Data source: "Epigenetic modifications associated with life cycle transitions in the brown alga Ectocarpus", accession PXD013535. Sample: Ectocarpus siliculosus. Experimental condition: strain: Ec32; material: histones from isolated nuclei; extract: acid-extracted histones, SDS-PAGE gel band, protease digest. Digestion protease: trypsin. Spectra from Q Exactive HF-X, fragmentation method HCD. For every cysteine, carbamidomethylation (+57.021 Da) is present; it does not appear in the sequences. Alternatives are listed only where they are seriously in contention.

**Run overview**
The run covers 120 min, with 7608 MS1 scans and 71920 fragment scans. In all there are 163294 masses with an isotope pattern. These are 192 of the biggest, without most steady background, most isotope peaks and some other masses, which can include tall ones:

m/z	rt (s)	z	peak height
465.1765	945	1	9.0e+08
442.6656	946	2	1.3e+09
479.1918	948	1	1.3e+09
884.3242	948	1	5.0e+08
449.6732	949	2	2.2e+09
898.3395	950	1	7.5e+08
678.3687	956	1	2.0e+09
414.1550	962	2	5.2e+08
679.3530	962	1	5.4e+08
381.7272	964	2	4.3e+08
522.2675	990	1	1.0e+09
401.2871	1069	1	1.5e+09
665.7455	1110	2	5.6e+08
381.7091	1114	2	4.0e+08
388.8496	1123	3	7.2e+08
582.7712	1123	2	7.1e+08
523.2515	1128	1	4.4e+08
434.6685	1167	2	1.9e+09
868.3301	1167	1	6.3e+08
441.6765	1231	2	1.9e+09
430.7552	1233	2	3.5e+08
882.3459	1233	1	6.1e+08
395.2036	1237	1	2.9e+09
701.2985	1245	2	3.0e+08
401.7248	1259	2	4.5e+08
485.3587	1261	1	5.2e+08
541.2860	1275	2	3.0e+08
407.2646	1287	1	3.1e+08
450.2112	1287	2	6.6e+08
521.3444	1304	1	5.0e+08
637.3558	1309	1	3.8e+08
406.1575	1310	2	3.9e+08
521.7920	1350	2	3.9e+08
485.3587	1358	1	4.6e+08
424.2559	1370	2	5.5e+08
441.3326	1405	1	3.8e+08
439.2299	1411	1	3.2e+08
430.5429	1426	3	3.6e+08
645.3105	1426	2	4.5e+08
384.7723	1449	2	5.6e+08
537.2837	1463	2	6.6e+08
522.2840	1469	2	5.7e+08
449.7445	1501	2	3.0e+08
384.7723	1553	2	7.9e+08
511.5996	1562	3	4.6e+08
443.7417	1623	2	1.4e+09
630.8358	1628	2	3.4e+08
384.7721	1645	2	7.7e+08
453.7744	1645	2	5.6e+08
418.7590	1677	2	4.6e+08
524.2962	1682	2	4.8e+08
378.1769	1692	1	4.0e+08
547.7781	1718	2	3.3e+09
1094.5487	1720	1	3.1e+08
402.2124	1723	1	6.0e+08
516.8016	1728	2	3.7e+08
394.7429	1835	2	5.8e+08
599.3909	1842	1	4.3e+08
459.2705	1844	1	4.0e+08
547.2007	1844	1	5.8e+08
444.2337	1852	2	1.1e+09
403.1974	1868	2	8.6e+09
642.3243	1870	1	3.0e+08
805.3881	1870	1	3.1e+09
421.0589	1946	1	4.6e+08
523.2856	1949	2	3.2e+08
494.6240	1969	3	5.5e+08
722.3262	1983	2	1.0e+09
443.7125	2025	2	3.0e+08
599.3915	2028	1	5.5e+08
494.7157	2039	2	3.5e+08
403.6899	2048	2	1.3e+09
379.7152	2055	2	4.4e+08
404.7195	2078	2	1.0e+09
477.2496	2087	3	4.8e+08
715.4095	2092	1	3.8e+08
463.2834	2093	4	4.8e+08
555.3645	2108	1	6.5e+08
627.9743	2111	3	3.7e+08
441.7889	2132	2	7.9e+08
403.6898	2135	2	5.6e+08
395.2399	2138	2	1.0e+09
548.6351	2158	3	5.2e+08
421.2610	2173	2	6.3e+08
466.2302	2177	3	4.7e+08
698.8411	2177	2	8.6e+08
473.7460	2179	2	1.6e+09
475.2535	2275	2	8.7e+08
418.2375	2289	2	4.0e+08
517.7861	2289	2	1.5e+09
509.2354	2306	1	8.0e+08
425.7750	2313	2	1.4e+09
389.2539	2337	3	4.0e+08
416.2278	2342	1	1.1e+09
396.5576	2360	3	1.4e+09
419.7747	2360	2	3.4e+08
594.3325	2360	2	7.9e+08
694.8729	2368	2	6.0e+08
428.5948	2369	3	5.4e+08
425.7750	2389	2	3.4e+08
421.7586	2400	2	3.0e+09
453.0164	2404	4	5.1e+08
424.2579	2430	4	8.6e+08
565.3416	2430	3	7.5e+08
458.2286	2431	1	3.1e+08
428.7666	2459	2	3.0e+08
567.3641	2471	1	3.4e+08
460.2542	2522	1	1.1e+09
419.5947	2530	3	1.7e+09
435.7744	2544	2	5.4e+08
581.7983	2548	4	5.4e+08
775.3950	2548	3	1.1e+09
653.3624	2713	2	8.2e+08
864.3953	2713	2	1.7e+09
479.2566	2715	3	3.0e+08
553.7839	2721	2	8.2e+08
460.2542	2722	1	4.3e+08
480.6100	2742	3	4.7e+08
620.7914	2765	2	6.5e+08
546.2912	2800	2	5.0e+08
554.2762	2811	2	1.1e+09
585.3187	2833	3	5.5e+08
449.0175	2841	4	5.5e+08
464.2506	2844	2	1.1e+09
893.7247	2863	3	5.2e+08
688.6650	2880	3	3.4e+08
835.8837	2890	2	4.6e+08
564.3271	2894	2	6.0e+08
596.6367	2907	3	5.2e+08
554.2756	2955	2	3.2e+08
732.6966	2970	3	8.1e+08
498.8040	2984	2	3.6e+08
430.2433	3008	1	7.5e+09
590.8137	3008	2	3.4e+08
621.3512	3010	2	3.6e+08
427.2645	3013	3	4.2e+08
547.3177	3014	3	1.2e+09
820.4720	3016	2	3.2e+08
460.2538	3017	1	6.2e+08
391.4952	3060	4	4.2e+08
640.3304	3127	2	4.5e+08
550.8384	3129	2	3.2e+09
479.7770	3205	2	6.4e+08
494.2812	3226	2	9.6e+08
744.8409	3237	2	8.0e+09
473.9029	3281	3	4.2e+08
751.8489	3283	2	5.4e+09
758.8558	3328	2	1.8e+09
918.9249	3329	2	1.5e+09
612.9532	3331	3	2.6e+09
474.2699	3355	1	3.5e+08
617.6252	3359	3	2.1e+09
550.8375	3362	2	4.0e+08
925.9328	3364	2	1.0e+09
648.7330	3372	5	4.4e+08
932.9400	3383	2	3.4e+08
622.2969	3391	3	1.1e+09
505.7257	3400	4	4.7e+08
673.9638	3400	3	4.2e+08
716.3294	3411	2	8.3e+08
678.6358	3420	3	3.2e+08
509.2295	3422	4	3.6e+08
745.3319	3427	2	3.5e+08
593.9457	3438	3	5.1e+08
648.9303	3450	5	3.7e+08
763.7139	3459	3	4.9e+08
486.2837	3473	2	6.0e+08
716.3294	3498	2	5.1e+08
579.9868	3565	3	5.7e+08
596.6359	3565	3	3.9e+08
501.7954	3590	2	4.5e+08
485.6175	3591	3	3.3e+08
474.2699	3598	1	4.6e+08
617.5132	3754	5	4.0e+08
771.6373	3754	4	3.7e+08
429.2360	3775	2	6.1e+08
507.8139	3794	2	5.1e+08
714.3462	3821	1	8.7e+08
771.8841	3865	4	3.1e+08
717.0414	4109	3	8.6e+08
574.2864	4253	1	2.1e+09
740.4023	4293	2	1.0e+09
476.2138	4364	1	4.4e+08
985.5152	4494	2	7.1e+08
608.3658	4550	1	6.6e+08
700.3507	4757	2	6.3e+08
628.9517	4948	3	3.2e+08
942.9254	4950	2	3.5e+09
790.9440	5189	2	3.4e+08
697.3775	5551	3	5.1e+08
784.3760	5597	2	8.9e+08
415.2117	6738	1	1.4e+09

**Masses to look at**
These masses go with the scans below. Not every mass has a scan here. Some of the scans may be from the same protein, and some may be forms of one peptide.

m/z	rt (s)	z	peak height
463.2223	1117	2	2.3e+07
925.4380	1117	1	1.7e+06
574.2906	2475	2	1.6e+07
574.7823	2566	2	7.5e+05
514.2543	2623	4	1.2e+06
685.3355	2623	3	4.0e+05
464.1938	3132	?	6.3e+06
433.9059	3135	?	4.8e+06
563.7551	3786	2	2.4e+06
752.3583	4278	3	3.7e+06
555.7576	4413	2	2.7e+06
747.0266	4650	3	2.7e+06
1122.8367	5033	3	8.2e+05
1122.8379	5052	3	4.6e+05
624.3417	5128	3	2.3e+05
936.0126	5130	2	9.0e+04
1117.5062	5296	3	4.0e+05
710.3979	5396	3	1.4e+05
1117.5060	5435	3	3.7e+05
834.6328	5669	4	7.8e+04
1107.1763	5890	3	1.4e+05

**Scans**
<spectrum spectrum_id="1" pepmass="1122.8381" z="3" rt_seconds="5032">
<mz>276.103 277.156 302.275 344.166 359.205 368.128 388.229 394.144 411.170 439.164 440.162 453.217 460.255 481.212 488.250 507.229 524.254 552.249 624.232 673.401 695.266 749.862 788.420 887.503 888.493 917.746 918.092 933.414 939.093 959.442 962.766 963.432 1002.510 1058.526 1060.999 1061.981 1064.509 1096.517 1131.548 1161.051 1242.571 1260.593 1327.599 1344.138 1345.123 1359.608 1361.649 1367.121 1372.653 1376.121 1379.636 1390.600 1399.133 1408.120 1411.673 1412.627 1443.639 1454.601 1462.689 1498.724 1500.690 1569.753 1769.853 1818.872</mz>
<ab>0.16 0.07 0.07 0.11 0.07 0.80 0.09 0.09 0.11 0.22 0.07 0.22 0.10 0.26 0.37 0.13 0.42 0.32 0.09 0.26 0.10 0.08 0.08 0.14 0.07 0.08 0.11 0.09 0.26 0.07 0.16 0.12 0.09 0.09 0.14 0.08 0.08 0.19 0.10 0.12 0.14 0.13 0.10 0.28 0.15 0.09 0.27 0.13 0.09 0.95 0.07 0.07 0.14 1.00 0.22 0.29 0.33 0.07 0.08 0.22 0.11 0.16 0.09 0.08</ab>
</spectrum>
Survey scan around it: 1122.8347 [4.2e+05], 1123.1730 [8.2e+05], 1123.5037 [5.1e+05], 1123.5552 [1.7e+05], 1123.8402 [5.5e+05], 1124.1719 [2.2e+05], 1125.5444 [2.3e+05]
What each peak is:
- int. YL, 277.156
- b3+, 368.128
- y4+, 388.229
- a4+, 453.217
- b4+, 481.212
- b5-CH4SO+, 488.250
- a5+, 524.254
- b5+, 552.249
- y7+, 673.401
- y14++, 749.862
- y8+, 788.420
- y9+, 887.503
- y10+, 1002.510
- y11+, 1131.548
- y12+, 1260.593
- y25++, 1359.608
- y13+, 1361.649
- y26-H2O++, 1399.133
- y26++, 1408.120
- y27++, 1443.639
- y14+, 1498.724
- y15+, 1569.753
- y17+, 1769.853
Best candidate: GM[Oxidation]YLAPSM[Dioxidation]YEAGFMSLAHTEEDVDATIAAAR, about even / GM[Oxidation]YLAPSMYEAGFM[Dioxidation]SLAHTEEDVDATIAAAR, about even
The site of the modification is ambiguous.
Protein: glutamate-1-semialdehyde 2,1-aminomutase (GSA, D7G5Q0)

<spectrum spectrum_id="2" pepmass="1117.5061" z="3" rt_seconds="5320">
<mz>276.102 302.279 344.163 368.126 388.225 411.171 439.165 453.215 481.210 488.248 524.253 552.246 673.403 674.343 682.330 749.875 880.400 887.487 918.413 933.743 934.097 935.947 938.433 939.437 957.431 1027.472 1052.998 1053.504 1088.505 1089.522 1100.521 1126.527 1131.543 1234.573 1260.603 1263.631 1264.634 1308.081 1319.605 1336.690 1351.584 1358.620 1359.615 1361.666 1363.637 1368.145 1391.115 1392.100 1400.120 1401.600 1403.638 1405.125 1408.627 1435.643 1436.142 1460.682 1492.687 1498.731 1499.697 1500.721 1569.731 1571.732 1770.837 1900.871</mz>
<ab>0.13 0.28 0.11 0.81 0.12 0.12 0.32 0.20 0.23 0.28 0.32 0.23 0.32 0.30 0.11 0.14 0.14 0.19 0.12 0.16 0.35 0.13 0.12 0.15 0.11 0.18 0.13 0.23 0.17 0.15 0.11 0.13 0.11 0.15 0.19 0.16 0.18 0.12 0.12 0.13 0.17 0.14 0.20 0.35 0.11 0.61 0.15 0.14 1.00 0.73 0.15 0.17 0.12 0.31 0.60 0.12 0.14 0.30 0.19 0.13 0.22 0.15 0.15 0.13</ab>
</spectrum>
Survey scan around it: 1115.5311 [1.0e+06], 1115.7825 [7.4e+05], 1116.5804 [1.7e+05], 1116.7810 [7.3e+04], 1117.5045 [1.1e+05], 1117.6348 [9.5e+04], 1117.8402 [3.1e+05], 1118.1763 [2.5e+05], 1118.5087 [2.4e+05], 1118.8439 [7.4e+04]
What each peak is:
- b3+, 368.126
- y4+, 388.225
- a4+, 453.215
- b4+, 481.210
- b5-CH4SO+, 488.248
- a5+, 524.253
- b5+, 552.246
- y7+, 673.403
- y14++, 749.875
- y9+, 887.487
- y20++, 1052.998
- y20++ isotope, 1053.504
- y21++, 1088.505
- y11+, 1131.543
- y23++, 1234.573
- y12+, 1260.603
- y24++, 1308.081
- y25-CH4SO++, 1319.605
- y25++, 1351.584
- y13+, 1361.666
- y26-H2O++, 1391.115
- y26++, 1400.120
- y27-CH4SO++, 1403.638
- y27++, 1435.643
- y27++ isotope, 1436.142
- y14+, 1498.731
- y15+, 1569.731
- y18+, 1900.871
Best candidate: GM[Oxidation]YLAPSM[Oxidation]YEAGFMSLAHTEEDVDATIAAAR, almost certain
Protein: glutamate-1-semialdehyde 2,1-aminomutase (GSA, D7G5Q0)

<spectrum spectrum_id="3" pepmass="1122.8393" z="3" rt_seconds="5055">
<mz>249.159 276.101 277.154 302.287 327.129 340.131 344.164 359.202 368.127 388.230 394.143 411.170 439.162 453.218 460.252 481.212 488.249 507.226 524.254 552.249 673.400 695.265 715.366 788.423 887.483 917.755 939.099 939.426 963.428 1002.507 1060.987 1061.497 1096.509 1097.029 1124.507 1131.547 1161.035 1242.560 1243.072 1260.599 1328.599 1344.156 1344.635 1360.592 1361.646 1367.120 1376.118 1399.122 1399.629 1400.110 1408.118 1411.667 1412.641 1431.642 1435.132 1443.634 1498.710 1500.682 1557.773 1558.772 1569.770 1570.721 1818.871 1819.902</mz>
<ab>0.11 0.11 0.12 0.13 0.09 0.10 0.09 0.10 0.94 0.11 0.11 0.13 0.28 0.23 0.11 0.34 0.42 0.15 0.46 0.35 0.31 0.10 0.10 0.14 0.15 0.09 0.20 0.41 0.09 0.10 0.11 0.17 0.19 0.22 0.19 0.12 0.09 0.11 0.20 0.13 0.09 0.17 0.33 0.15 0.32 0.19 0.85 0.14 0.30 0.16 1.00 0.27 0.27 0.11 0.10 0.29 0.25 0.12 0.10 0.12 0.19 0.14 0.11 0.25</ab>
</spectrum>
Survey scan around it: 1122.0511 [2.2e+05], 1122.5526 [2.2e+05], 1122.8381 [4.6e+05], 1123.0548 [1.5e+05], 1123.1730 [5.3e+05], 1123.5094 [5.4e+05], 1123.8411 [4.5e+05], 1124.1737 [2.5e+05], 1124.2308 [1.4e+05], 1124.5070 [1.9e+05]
What each peak is:
- int. YL-CO, 249.159
- int. YL, 277.154
- a3+, 340.131
- b3+, 368.127
- y4+, 388.230
- int. AGFM[Dioxidation], 439.162
- a4+, 453.218
- b4+, 481.212
- b5-CH4SO+, 488.249
- a5+, 524.254
- b5+, 552.249
- y7+, 673.400
- y8+, 788.423
- y9+, 887.483
- y10+, 1002.507
- y11+, 1131.547
- y12+, 1260.599
- y13-NH3+, 1344.635
- y13+, 1361.646
- y26-H2O++, 1399.122
- y26-NH3++, 1399.629
- y26++, 1408.118
- y27-NH3++, 1435.132
- y27++, 1443.634
- y14+, 1498.710
- y15+, 1569.770
Best candidate: GM[Oxidation]YLAPSMYEAGFM[Dioxidation]SLAHTEEDVDATIAAAR, less likely / GM[Oxidation]YLAPSM[Dioxidation]YEAGFMSLAHTEEDVDATIAAAR, less likely
The site of the modification is ambiguous.
Protein: glutamate-1-semialdehyde 2,1-aminomutase (GSA, D7G5Q0), if the peptide is right

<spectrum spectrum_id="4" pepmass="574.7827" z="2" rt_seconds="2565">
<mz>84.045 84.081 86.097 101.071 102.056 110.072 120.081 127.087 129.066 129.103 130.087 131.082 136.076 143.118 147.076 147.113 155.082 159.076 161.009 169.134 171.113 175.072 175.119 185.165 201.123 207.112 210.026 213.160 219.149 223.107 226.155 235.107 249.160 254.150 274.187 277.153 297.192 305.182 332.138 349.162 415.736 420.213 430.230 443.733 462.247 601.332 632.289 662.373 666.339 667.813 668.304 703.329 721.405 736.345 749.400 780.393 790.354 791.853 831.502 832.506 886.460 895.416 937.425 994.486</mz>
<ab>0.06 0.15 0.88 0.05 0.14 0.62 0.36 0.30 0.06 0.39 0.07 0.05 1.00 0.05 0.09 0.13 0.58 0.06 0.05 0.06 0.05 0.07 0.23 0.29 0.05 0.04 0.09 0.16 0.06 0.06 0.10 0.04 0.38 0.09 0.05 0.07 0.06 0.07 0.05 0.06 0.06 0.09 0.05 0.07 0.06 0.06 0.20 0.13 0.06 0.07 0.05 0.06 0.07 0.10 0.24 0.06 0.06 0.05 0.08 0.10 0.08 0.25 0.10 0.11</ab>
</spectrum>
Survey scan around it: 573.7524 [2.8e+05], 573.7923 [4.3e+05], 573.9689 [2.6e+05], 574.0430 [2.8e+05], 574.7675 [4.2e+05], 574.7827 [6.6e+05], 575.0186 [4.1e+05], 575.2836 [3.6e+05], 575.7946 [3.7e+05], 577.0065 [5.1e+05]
What each peak is:
- imm K-NH3, 84.081
- imm F, 120.081
- a2+, 127.087
- y1-H2O+, 129.103
- y1-NH3+, 130.087
- y1+, 147.113
- b2+, 155.082
- a3+, 226.155
- b3+, 254.150
- y3+, 305.182
- y4+, 420.213
- y7+, 780.393
- y8+, 895.416
- y9+, 994.486
Best candidate: GPVN[Deamidated]NFVDASK, highly likely / GPVNN[Deamidated]FVDASK, less likely
The site of the modification is ambiguous.
Protein: glutamate-1-semialdehyde 2,1-aminomutase (GSA, D7G5Q0)

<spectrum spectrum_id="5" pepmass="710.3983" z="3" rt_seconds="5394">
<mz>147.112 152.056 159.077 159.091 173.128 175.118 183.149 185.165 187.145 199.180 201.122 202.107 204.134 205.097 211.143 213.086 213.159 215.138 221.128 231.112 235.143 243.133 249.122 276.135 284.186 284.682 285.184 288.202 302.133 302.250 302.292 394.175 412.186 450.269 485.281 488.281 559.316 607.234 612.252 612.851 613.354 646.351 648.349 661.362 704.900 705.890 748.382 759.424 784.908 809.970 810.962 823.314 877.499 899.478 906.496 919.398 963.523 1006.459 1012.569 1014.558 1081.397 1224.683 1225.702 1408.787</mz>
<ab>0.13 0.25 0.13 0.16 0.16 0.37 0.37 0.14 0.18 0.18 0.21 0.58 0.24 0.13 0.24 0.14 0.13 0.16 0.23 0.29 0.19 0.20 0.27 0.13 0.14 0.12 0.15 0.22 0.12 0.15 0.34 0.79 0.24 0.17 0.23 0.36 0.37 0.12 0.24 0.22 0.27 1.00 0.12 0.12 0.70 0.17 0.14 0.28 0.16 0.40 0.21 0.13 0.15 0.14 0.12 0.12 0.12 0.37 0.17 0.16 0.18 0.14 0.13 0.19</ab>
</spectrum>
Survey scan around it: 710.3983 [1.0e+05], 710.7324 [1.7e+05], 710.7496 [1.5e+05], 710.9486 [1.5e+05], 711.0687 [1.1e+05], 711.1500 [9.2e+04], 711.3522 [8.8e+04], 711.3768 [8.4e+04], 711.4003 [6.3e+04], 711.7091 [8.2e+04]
What each peak is:
- y1+, 147.112
- y2+, 204.134
- a2+, 221.128
- b2-H2O+, 231.112
- b2+, 249.122
- b3-H2O+, 394.175
- b3+, 412.186
- y4+, 450.269
- y12++, 612.851
- y12++ isotope, 613.354
- y14++, 704.900
- y16++, 809.970
- y9+, 877.499
- b18++, 963.523
- y10+, 1014.558
- y12+, 1224.683
- y14+, 1408.787
Best candidate: FTYVPLPSPLHSLAGVFVGK, almost certain
Protein: Serine esterase (Esi_0047_0061, D7G287)

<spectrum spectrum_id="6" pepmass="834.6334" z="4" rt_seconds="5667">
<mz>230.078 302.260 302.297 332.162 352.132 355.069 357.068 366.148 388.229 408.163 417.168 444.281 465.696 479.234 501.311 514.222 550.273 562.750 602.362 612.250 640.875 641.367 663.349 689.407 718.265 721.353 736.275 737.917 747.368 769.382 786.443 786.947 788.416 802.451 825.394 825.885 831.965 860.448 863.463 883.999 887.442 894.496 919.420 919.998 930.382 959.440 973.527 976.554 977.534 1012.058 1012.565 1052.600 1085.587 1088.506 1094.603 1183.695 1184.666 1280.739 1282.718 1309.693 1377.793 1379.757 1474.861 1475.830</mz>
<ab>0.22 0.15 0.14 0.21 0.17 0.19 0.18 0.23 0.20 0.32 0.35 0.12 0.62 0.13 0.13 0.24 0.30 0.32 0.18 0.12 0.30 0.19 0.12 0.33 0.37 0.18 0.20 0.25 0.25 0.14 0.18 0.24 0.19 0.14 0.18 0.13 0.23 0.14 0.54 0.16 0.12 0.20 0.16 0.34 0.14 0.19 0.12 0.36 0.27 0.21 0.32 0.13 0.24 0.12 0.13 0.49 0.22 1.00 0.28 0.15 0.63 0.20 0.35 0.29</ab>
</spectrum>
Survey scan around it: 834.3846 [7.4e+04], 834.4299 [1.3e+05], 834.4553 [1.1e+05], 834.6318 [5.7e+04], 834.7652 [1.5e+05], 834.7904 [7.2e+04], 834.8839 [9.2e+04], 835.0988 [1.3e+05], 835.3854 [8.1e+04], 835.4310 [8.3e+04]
What each peak is:
- b3+, 352.132
- y4+, 388.229
- y5+, 501.311
- y6+, 602.362
- y8+, 788.416
- y21++, 1088.506
Best candidate: GMYLAPSM[Oxidation]YEAGFMSLAHTEEDVDATIAAAR picked at isotope +1, about even / GMYLAPSMYEAGFM[Oxidation]SLAHTEEDVDATIAAAR picked at isotope +1, less likely
The site of the modification is ambiguous.
Protein: glutamate-1-semialdehyde 2,1-aminomutase (GSA, D7G5Q0), if the peptide is right

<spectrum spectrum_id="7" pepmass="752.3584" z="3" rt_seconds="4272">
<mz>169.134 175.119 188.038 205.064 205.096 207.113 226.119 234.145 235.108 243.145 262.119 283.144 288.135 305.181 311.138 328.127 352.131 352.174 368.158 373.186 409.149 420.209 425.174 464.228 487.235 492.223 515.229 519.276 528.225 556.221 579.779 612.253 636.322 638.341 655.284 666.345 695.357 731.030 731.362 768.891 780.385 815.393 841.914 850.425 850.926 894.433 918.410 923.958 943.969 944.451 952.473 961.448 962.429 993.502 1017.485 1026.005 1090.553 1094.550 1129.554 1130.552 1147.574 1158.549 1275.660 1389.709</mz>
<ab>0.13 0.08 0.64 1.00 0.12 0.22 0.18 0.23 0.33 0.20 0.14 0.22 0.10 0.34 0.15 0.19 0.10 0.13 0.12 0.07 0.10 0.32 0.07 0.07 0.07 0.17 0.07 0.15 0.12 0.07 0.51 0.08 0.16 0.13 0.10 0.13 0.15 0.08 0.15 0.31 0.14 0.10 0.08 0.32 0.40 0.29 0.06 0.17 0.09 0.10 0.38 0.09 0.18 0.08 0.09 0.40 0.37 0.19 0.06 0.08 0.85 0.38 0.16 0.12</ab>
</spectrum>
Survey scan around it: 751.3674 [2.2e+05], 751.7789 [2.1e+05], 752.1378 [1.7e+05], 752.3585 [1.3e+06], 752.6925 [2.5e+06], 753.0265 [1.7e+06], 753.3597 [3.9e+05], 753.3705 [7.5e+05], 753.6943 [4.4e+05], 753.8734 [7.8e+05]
Against scan 4, the neutral mass is about 1106.50 Da heavier. Recurring here: scan 4's y3+, y4+ and y7+.
What each peak is:
- b2+, 205.064
- int. FG, 205.096
- y2+, 234.145
- int. NK, 243.145
- int. FN, 262.119
- int. FY-CO, 283.144
- b3-CH4SO+, 288.135
- y3+, 305.181
- int. FY, 311.138
- b3+, 352.131
- int. GFY, 368.158
- b4+, 409.149
- y4+, 420.209
- b5-CH4SO+, 492.223
- int. FGFY, 515.229
- y5+, 519.276
- a5+, 528.225
- b5+, 556.221
- y12++, 638.341
- b6-CH4SO+, 655.284
- y6+, 666.345
- y13++, 695.357
- p-CH4SO+++, 731.030
- p-CH4SO+++ isotope, 731.362
- y14++, 768.891
- y7+, 780.385
- y15-NH3++, 841.914
- y15++, 850.425
- y15++ isotope, 850.926
- y8+, 894.433
- y16++, 923.958
- y17++, 952.473
- y9+, 993.502
- y18-NH3++, 1017.485
- y18++, 1026.005
- y10+, 1090.553
- y11-H2O+, 1129.554
- y11-NH3+, 1130.552
- y11+, 1147.574
- y12+, 1275.660
- y13+, 1389.709
Best candidate: GM[Oxidation]FGFYFNKGPVNNFVDASK, almost certain
Protein: glutamate-1-semialdehyde 2,1-aminomutase (GSA, D7G5Q0)

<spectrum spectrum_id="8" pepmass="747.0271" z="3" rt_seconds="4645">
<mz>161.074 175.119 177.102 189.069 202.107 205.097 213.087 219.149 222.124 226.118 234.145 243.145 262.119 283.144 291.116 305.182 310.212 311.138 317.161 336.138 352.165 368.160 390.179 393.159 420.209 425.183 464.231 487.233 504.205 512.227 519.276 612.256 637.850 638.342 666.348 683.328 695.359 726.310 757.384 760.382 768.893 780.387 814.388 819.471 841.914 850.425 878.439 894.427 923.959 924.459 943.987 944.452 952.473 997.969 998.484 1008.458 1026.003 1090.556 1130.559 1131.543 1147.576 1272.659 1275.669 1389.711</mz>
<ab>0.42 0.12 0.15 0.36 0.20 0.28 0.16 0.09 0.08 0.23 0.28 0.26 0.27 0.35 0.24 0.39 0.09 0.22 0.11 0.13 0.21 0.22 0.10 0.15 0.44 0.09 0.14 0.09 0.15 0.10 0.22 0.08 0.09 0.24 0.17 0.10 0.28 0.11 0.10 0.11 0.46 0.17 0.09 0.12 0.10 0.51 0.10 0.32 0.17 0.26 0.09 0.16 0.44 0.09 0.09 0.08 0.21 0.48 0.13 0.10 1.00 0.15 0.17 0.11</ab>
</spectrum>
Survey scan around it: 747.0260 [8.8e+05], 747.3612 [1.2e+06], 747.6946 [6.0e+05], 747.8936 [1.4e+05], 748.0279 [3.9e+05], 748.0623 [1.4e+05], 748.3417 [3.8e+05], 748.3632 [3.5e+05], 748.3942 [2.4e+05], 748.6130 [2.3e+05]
Against scan 7, the neutral mass is about 15.99 Da lighter. Recurring here: scan 7's y12++, y13+, y13++, y14++, y15++, y16++, y17++ and y18++. Moved by the same mass: scan 7's b2+ to 189.069, b3+ to 336.138, b4+ to 393.159.
What each peak is:
- a2+, 161.074
- int. FG-CO, 177.102
- b2+, 189.069
- int. FG, 205.097
- y2+, 234.145
- int. NK, 243.145
- int. FN, 262.119
- int. FY-CO, 283.144
- y3+, 305.182
- int. FY, 311.138
- b3+, 336.138
- int. FGF, 352.165
- int. GFY, 368.160
- b4+, 393.159
- y4+, 420.209
- int. YFN, 425.183
- y5+, 519.276
- y12++, 638.342
- y6+, 666.348
- y13++, 695.359
- y14-NH3++, 760.382
- y14++, 768.893
- y7+, 780.387
- y15-NH3++, 841.914
- y15++, 850.425
- y8+, 894.427
- y16++, 923.959
- y16++ isotope, 924.459
- y17++, 952.473
- y18++, 1026.003
- y10+, 1090.556
- y11+, 1147.576
- y12+, 1275.669
- y13+, 1389.711
Best candidate: GMFGFYFNKGPVNNFVDASK, almost certain
Protein: glutamate-1-semialdehyde 2,1-aminomutase (GSA, D7G5Q0)

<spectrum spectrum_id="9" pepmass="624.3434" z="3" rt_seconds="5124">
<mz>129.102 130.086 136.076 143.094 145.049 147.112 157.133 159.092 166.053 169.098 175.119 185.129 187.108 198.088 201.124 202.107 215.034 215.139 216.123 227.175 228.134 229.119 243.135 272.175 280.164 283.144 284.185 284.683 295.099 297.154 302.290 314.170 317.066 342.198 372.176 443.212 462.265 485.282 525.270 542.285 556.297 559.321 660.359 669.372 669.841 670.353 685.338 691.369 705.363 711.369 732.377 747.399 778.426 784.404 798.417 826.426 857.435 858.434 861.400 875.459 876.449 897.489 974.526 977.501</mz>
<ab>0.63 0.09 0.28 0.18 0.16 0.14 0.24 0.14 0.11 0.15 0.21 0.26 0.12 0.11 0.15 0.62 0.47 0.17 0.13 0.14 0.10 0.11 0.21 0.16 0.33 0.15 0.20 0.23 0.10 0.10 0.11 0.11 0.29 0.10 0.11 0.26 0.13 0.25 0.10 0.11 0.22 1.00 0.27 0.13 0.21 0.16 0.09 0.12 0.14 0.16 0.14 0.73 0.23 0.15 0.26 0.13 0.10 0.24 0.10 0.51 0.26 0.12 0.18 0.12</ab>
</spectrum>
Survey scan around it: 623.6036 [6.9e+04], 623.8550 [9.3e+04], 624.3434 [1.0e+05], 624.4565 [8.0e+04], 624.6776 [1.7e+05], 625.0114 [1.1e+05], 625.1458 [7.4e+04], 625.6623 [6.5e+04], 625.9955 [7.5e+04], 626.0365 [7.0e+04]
What each peak is:
- a2+, 157.133
- y1+, 175.119
- b2+, 185.129
- int. SL, 201.124
- int. EI-CO, 215.139
- int. IL, 227.175
- int. VQ, 228.134
- int. EV, 229.119
- int. EI, 243.135
- y5++, 280.164
- b3+, 314.170
- int. EEI, 372.176
- b4+, 443.212
- y4+, 462.265
- y5-NH3+, 542.285
- b5+, 556.297
- y5+, 559.321
- y6+, 660.359
- b6+, 669.372
- y7+, 747.399
- b7+, 798.417
- y8-H2O+, 857.435
- y8-NH3+, 858.434
- y8+, 875.459
- b8+, 897.489
- y9+, 974.526
Best candidate: LAEEILEVVQSTPSLSR, almost certain
Protein: Serine esterase (Esi_0047_0061, D7G287)

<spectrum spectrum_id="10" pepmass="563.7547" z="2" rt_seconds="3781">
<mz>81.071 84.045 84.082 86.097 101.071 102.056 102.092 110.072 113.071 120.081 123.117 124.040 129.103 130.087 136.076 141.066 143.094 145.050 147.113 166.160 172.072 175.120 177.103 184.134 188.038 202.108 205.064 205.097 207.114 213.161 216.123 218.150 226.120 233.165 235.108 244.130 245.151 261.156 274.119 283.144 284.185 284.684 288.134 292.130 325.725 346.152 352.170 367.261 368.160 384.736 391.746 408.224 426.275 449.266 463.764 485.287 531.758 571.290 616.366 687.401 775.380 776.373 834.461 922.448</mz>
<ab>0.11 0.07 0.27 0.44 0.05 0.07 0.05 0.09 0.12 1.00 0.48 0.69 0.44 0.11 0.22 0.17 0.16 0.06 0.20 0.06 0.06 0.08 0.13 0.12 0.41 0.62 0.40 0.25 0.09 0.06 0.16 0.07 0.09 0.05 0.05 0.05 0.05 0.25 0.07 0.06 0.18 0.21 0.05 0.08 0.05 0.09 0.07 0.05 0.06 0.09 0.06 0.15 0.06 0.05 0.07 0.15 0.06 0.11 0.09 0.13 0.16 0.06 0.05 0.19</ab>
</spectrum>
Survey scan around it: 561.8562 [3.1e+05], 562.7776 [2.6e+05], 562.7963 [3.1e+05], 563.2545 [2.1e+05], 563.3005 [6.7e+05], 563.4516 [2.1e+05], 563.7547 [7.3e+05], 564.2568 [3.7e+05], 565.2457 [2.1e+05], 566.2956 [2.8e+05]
What each peak is:
- imm K-NH3, 84.082
- imm F, 120.081
- y1-H2O+, 129.103
- y1-NH3+, 130.087
- imm Y, 136.076
- b2-CH4SO+, 141.066
- y1+, 147.113
- b2+, 205.064
- y2-NH3+, 244.130
- y2+, 261.156
- b3-CH4SO+, 288.134
- int. GFY, 368.160
- y3+, 408.224
- p-CH4SO++, 531.758
- y4+, 571.290
- y6+, 775.380
- y7+, 922.448
Best candidate: GM[Oxidation]FGFYFNK, almost certain
Protein: glutamate-1-semialdehyde 2,1-aminomutase (GSA, D7G5Q0)

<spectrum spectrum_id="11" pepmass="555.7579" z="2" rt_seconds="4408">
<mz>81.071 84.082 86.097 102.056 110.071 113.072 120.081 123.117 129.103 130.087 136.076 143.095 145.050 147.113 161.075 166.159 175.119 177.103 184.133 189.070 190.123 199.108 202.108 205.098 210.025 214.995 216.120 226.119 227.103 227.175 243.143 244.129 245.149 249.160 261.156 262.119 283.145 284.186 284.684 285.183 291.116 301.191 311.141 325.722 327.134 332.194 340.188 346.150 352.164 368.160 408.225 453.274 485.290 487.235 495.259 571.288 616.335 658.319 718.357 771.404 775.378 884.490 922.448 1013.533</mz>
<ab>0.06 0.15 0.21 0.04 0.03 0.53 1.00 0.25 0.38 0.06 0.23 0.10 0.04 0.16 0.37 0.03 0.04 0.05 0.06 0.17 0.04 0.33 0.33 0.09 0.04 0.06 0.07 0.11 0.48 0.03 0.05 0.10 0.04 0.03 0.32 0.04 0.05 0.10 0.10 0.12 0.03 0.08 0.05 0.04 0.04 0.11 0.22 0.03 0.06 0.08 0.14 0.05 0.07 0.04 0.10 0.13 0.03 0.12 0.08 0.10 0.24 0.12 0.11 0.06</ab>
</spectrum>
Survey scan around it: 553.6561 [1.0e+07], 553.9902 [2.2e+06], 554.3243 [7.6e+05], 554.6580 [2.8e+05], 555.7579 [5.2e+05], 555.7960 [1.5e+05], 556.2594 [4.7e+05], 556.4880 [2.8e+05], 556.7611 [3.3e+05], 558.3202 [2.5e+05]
Against scan 10, the neutral mass is about 15.99 Da lighter. Shared peaks include that scan's y1+, y2+, y3+, y4+, y6+ and y7+. Shifted by that mass: scan 10's b2+ to 189.070.
What each peak is:
- imm K-NH3, 84.082
- imm F, 120.081
- y1-H2O+, 129.103
- y1-NH3+, 130.087
- imm Y, 136.076
- y1+, 147.113
- a2+, 161.075
- b2+, 189.070
- y2-H2O+, 243.143
- y2-NH3+, 244.129
- y2+, 261.156
- int. FGF, 352.164
- int. GFY, 368.160
- y3+, 408.225
- y4+, 571.288
- y5+, 718.357
- y6+, 775.378
- y7+, 922.448
Best candidate: GMFGFYFNK, almost certain
Protein: glutamate-1-semialdehyde 2,1-aminomutase (GSA, D7G5Q0)

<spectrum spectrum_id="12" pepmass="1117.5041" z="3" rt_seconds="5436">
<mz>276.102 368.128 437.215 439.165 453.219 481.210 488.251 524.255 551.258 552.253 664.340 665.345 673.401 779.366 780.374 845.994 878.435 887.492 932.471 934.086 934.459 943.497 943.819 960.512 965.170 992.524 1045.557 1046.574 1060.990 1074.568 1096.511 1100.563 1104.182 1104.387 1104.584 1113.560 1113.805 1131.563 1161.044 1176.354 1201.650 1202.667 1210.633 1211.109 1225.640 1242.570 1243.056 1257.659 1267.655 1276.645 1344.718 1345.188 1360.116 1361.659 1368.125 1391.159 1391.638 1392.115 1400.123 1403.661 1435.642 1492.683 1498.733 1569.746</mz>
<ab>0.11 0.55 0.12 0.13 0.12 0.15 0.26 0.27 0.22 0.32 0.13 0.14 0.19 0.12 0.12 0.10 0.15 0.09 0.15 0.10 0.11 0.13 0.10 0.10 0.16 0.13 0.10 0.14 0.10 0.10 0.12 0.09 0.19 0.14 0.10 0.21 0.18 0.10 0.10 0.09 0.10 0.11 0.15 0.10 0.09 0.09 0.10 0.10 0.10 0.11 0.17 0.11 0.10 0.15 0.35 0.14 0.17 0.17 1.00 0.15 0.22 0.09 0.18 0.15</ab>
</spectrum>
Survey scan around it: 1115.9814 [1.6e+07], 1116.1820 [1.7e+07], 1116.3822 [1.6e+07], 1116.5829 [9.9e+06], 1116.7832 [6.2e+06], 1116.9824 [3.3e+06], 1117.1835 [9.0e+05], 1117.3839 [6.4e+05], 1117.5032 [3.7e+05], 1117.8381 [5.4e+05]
The same precursor as scan 2, but 2 min later. A modification may sit on another residue here, which would move the fragments between the two sites. Recurring here: scan 2's y7+, y9+, y11+, y13+, y14+, y15+, y26++ and y27++.
What each peak is:
- b3+, 368.128
- int. GFM[Oxidation]S, 439.165
- a4+, 453.219
- b4+, 481.210
- b5-CH4SO+, 488.251
- a5+, 524.255
- b5+, 552.253
- y7+, 673.401
- y9+, 887.492
- y20++, 1060.990
- y21++, 1096.511
- y11-H2O+, 1113.560
- y11+, 1131.563
- y22++, 1161.044
- y23++, 1242.570
- y13+, 1361.659
- y26-CH4SO++, 1368.125
- y26-NH3++, 1391.638
- y26++, 1400.123
- y27-CH4SO++, 1403.661
- y27++, 1435.642
- y14+, 1498.733
- y15+, 1569.746
Best candidate: GM[Oxidation]YLAPSMYEAGFM[Oxidation]SLAHTEEDVDATIAAAR, highly likely
Protein: glutamate-1-semialdehyde 2,1-aminomutase (GSA, D7G5Q0)

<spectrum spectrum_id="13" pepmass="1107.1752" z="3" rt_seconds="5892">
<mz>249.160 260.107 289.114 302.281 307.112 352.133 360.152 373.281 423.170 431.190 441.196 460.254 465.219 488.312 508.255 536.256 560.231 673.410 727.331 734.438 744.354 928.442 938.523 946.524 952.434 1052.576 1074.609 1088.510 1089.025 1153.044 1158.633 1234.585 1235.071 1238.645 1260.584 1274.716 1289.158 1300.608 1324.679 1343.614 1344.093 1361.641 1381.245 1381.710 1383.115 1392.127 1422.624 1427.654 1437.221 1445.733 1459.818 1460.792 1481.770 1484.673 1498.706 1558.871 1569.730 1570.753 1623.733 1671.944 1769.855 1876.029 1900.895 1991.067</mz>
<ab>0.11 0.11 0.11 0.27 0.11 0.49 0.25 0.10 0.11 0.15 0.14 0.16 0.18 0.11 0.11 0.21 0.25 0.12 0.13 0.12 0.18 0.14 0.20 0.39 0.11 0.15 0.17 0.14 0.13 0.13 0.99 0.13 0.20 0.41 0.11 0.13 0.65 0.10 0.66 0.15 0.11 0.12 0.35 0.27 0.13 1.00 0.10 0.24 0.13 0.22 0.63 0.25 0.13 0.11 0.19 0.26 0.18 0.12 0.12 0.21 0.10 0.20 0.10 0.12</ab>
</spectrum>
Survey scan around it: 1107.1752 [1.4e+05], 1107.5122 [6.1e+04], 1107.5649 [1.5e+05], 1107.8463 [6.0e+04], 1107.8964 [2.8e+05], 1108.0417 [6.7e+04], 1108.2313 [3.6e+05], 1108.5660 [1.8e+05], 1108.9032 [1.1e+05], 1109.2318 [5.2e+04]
What each peak is:
- b3+, 352.133
- int. GFMS, 423.170
- b4+, 465.219
- a5+, 508.255
- b5+, 536.256
- y7+, 673.410
- y21++, 1088.510
- y22++, 1153.044
- y23++, 1234.585
- y12+, 1260.584
- y25++, 1343.614
- y13+, 1361.641
- y26-H2O++, 1383.115
- y26++, 1392.127
- y27++, 1427.654
- y14+, 1498.706
- y15+, 1569.730
- y17+, 1769.855
- y18+, 1900.895
Best candidate: GMYLAPSMYEAGFMSLAHTEEDVDATIAAAR picked at isotope +1, highly likely
Protein: glutamate-1-semialdehyde 2,1-aminomutase (GSA, D7G5Q0)

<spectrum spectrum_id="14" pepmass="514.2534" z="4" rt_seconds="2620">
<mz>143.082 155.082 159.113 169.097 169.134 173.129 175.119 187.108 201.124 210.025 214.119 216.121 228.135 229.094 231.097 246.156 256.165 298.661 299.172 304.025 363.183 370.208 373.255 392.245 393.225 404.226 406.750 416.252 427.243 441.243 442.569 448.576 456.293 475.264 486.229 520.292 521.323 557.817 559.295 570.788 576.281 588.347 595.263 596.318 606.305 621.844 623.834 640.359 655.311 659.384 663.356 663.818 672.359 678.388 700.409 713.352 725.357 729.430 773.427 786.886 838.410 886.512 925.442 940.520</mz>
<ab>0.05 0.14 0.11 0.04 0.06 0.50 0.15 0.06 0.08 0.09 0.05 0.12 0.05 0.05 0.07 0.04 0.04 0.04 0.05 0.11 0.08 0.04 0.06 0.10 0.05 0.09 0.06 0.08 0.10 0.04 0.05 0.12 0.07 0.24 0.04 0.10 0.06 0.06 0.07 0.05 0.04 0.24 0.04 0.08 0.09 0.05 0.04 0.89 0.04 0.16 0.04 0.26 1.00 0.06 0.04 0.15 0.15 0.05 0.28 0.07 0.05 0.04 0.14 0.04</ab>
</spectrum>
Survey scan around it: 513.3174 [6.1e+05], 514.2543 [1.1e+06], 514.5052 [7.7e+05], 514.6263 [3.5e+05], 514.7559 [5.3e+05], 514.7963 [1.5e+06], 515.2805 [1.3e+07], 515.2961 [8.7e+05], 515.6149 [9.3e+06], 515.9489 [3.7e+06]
What each peak is:
- b2+, 155.082
- y1+, 175.119
- y2+, 246.156
- y3+, 393.225
- y4+, 521.323
- y10++, 570.788
- y11++, 606.305
- y12-NH3++, 655.311
- y12++, 663.818
- y13++, 713.352
- y14++, 786.886
- y7+, 838.410
- y8+, 925.442
Best candidate: GPVNNFVDASKSDSDKFAR, almost certain
Protein: glutamate-1-semialdehyde 2,1-aminomutase (GSA, D7G5Q0)
Probable co-eluting peptide: AALNALASAAR (2+), giving b2+ 143.082, b3+ 256.165, b4+ 370.208, y4+ 404.226, b5+ 441.243, y5+ 475.264, y6+ 588.347, y7+ 659.384, y8+ 773.427, y9+ 886.512

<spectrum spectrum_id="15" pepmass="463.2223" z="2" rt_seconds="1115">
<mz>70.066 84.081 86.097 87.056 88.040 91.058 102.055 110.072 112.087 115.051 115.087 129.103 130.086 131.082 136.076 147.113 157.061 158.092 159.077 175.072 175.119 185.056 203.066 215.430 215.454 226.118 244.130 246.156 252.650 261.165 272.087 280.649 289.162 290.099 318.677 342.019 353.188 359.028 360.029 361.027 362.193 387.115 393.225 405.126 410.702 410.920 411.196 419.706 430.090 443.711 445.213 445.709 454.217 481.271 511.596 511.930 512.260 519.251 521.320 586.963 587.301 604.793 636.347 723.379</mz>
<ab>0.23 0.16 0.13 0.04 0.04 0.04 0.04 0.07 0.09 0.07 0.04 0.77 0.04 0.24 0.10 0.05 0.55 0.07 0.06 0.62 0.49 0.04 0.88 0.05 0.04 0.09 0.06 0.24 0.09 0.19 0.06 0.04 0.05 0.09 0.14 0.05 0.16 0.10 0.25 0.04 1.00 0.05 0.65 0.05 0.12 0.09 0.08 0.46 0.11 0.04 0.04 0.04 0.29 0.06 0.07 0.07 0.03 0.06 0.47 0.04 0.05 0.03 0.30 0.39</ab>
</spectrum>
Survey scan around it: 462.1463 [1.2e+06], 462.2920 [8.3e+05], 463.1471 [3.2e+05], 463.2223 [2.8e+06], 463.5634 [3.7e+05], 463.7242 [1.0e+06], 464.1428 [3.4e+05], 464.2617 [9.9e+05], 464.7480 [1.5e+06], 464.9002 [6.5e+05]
Compared with scan 14, the neutral mass is about 1128.55 Da lighter. Recurring here: that scan's y1+, y2+, y3+ and y4+.
What each peak is:
- imm K-NH3, 84.081
- imm D, 88.040
- imm R-NH3, 112.087
- y1-NH3+, 158.092
- a2+, 175.072
- y1+, 175.119
- b2-H2O+, 185.056
- b2+, 203.066
- int. DK, 244.130
- y2+, 246.156
- y4-NH3++, 252.650
- y4++, 261.165
- b3-H2O+, 272.087
- b3+, 290.099
- y5++, 318.677
- y6-H2O++, 353.188
- y6++, 362.193
- b4-H2O+, 387.115
- y3+, 393.225
- b4+, 405.126
- y7-H2O++, 410.702
- y7-NH3++, 411.196
- y7++, 419.706
- p-H2O++, 454.217
- y4+, 521.320
- y5+, 636.347
- y6+, 723.379
Best candidate: SDSDKFAR, almost certain
Protein: glutamate-1-semialdehyde 2,1-aminomutase (GSA, D7G5Q0)

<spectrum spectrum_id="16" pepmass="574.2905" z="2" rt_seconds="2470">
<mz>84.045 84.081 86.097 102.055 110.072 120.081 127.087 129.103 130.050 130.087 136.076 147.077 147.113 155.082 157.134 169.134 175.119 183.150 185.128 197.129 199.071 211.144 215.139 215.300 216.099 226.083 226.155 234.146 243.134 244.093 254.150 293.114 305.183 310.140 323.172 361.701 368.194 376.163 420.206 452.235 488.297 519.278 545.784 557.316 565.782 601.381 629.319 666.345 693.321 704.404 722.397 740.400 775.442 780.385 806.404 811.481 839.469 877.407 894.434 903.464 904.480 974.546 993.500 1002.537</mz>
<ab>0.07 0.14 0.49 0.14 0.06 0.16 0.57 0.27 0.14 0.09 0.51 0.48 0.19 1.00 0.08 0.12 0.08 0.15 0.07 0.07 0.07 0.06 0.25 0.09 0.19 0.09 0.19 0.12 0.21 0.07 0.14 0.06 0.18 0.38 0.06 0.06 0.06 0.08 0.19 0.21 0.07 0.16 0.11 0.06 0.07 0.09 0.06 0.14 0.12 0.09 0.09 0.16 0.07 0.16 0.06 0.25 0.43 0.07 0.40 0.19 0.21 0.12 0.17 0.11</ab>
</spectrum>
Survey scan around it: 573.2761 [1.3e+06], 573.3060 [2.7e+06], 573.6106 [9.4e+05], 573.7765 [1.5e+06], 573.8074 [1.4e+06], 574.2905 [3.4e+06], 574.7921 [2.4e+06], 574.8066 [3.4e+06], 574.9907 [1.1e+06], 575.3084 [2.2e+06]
Relative to scan 4, this peptide measures about 0.98 Da lighter. The peaks in common include scan 4's b2+, b3+, y1+, y3+, y4+ and y7+. Moved by the same mass: that scan's y8+ to 894.434, y9+ to 993.500.
What each peak is:
- imm K-NH3, 84.081
- imm F, 120.081
- a2+, 127.087
- y1-H2O+, 129.103
- y1-NH3+, 130.087
- y1+, 147.113
- b2+, 155.082
- a3+, 226.155
- y2+, 234.146
- b3+, 254.150
- y3+, 305.183
- b4+, 368.194
- int. NNF, 376.163
- y4+, 420.206
- y5+, 519.278
- y10++, 545.784
- p-NH3++, 565.782
- y6+, 666.345
- y7+, 780.385
- y8-NH3+, 877.407
- y8+, 894.434
- y9+, 993.500
Best candidate: GPVNNFVDASK, almost certain
Protein: glutamate-1-semialdehyde 2,1-aminomutase (GSA, D7G5Q0)

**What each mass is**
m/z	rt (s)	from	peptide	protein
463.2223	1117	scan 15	SDSDKFAR	GSA
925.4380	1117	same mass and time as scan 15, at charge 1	SDSDKFAR	GSA
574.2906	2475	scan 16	GPVNNFVDASK	GSA
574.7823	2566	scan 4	GPVN[Deamidated]NFVDASK (site uncertain)	GSA
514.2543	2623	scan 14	GPVNNFVDASKSDSDKFAR	GSA
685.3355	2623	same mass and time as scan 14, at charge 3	GPVNNFVDASKSDSDKFAR	GSA
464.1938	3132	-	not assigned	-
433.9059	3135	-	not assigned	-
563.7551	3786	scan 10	GM[Oxidation]FGFYFNK	GSA
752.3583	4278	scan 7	GM[Oxidation]FGFYFNKGPVNNFVDASK	GSA
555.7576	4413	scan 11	GMFGFYFNK	GSA
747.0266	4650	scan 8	GMFGFYFNKGPVNNFVDASK	GSA
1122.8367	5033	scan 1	GM[Oxidation]YLAPSM[Dioxidation]YEAGFMSLAHTEEDVDATIAAAR (site uncertain)	GSA
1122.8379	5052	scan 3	GM[Oxidation]YLAPSMYEAGFM[Dioxidation]SLAHTEEDVDATIAAAR (only a guess)	GSA, if the peptide is right
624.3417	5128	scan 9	LAEEILEVVQSTPSLSR	Serine esterase (D7G287)
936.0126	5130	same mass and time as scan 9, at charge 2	LAEEILEVVQSTPSLSR	Serine esterase (D7G287)
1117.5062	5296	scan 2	GM[Oxidation]YLAPSM[Oxidation]YEAGFMSLAHTEEDVDATIAAAR	GSA
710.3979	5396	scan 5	FTYVPLPSPLHSLAGVFVGK	Serine esterase (D7G287)
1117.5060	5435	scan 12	GM[Oxidation]YLAPSMYEAGFM[Oxidation]SLAHTEEDVDATIAAAR	GSA
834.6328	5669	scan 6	GMYLAPSM[Oxidation]YEAGFMSLAHTEEDVDATIAAAR picked at isotope +1 (only a guess)	GSA, if the peptide is right
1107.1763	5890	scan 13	GMYLAPSMYEAGFMSLAHTEEDVDATIAAAR picked at isotope +1	GSA

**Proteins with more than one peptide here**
- Scans 1, 2, 4, 7, 8, 10, 11, 12, 13, 14, 15 and 16: 6 peptides of glutamate-1-semialdehyde 2,1-aminomutase (GSA, D7G5Q0). These scans cover residues 410-437 and 446-476 of its 482 residues. Scans 3 and 6 may belong here too.
- Scans 5 and 9: 2 peptides of Serine esterase (Esi_0047_0061, D7G287). These scans cover residues 118-134 and 191-210 of its 486 residues.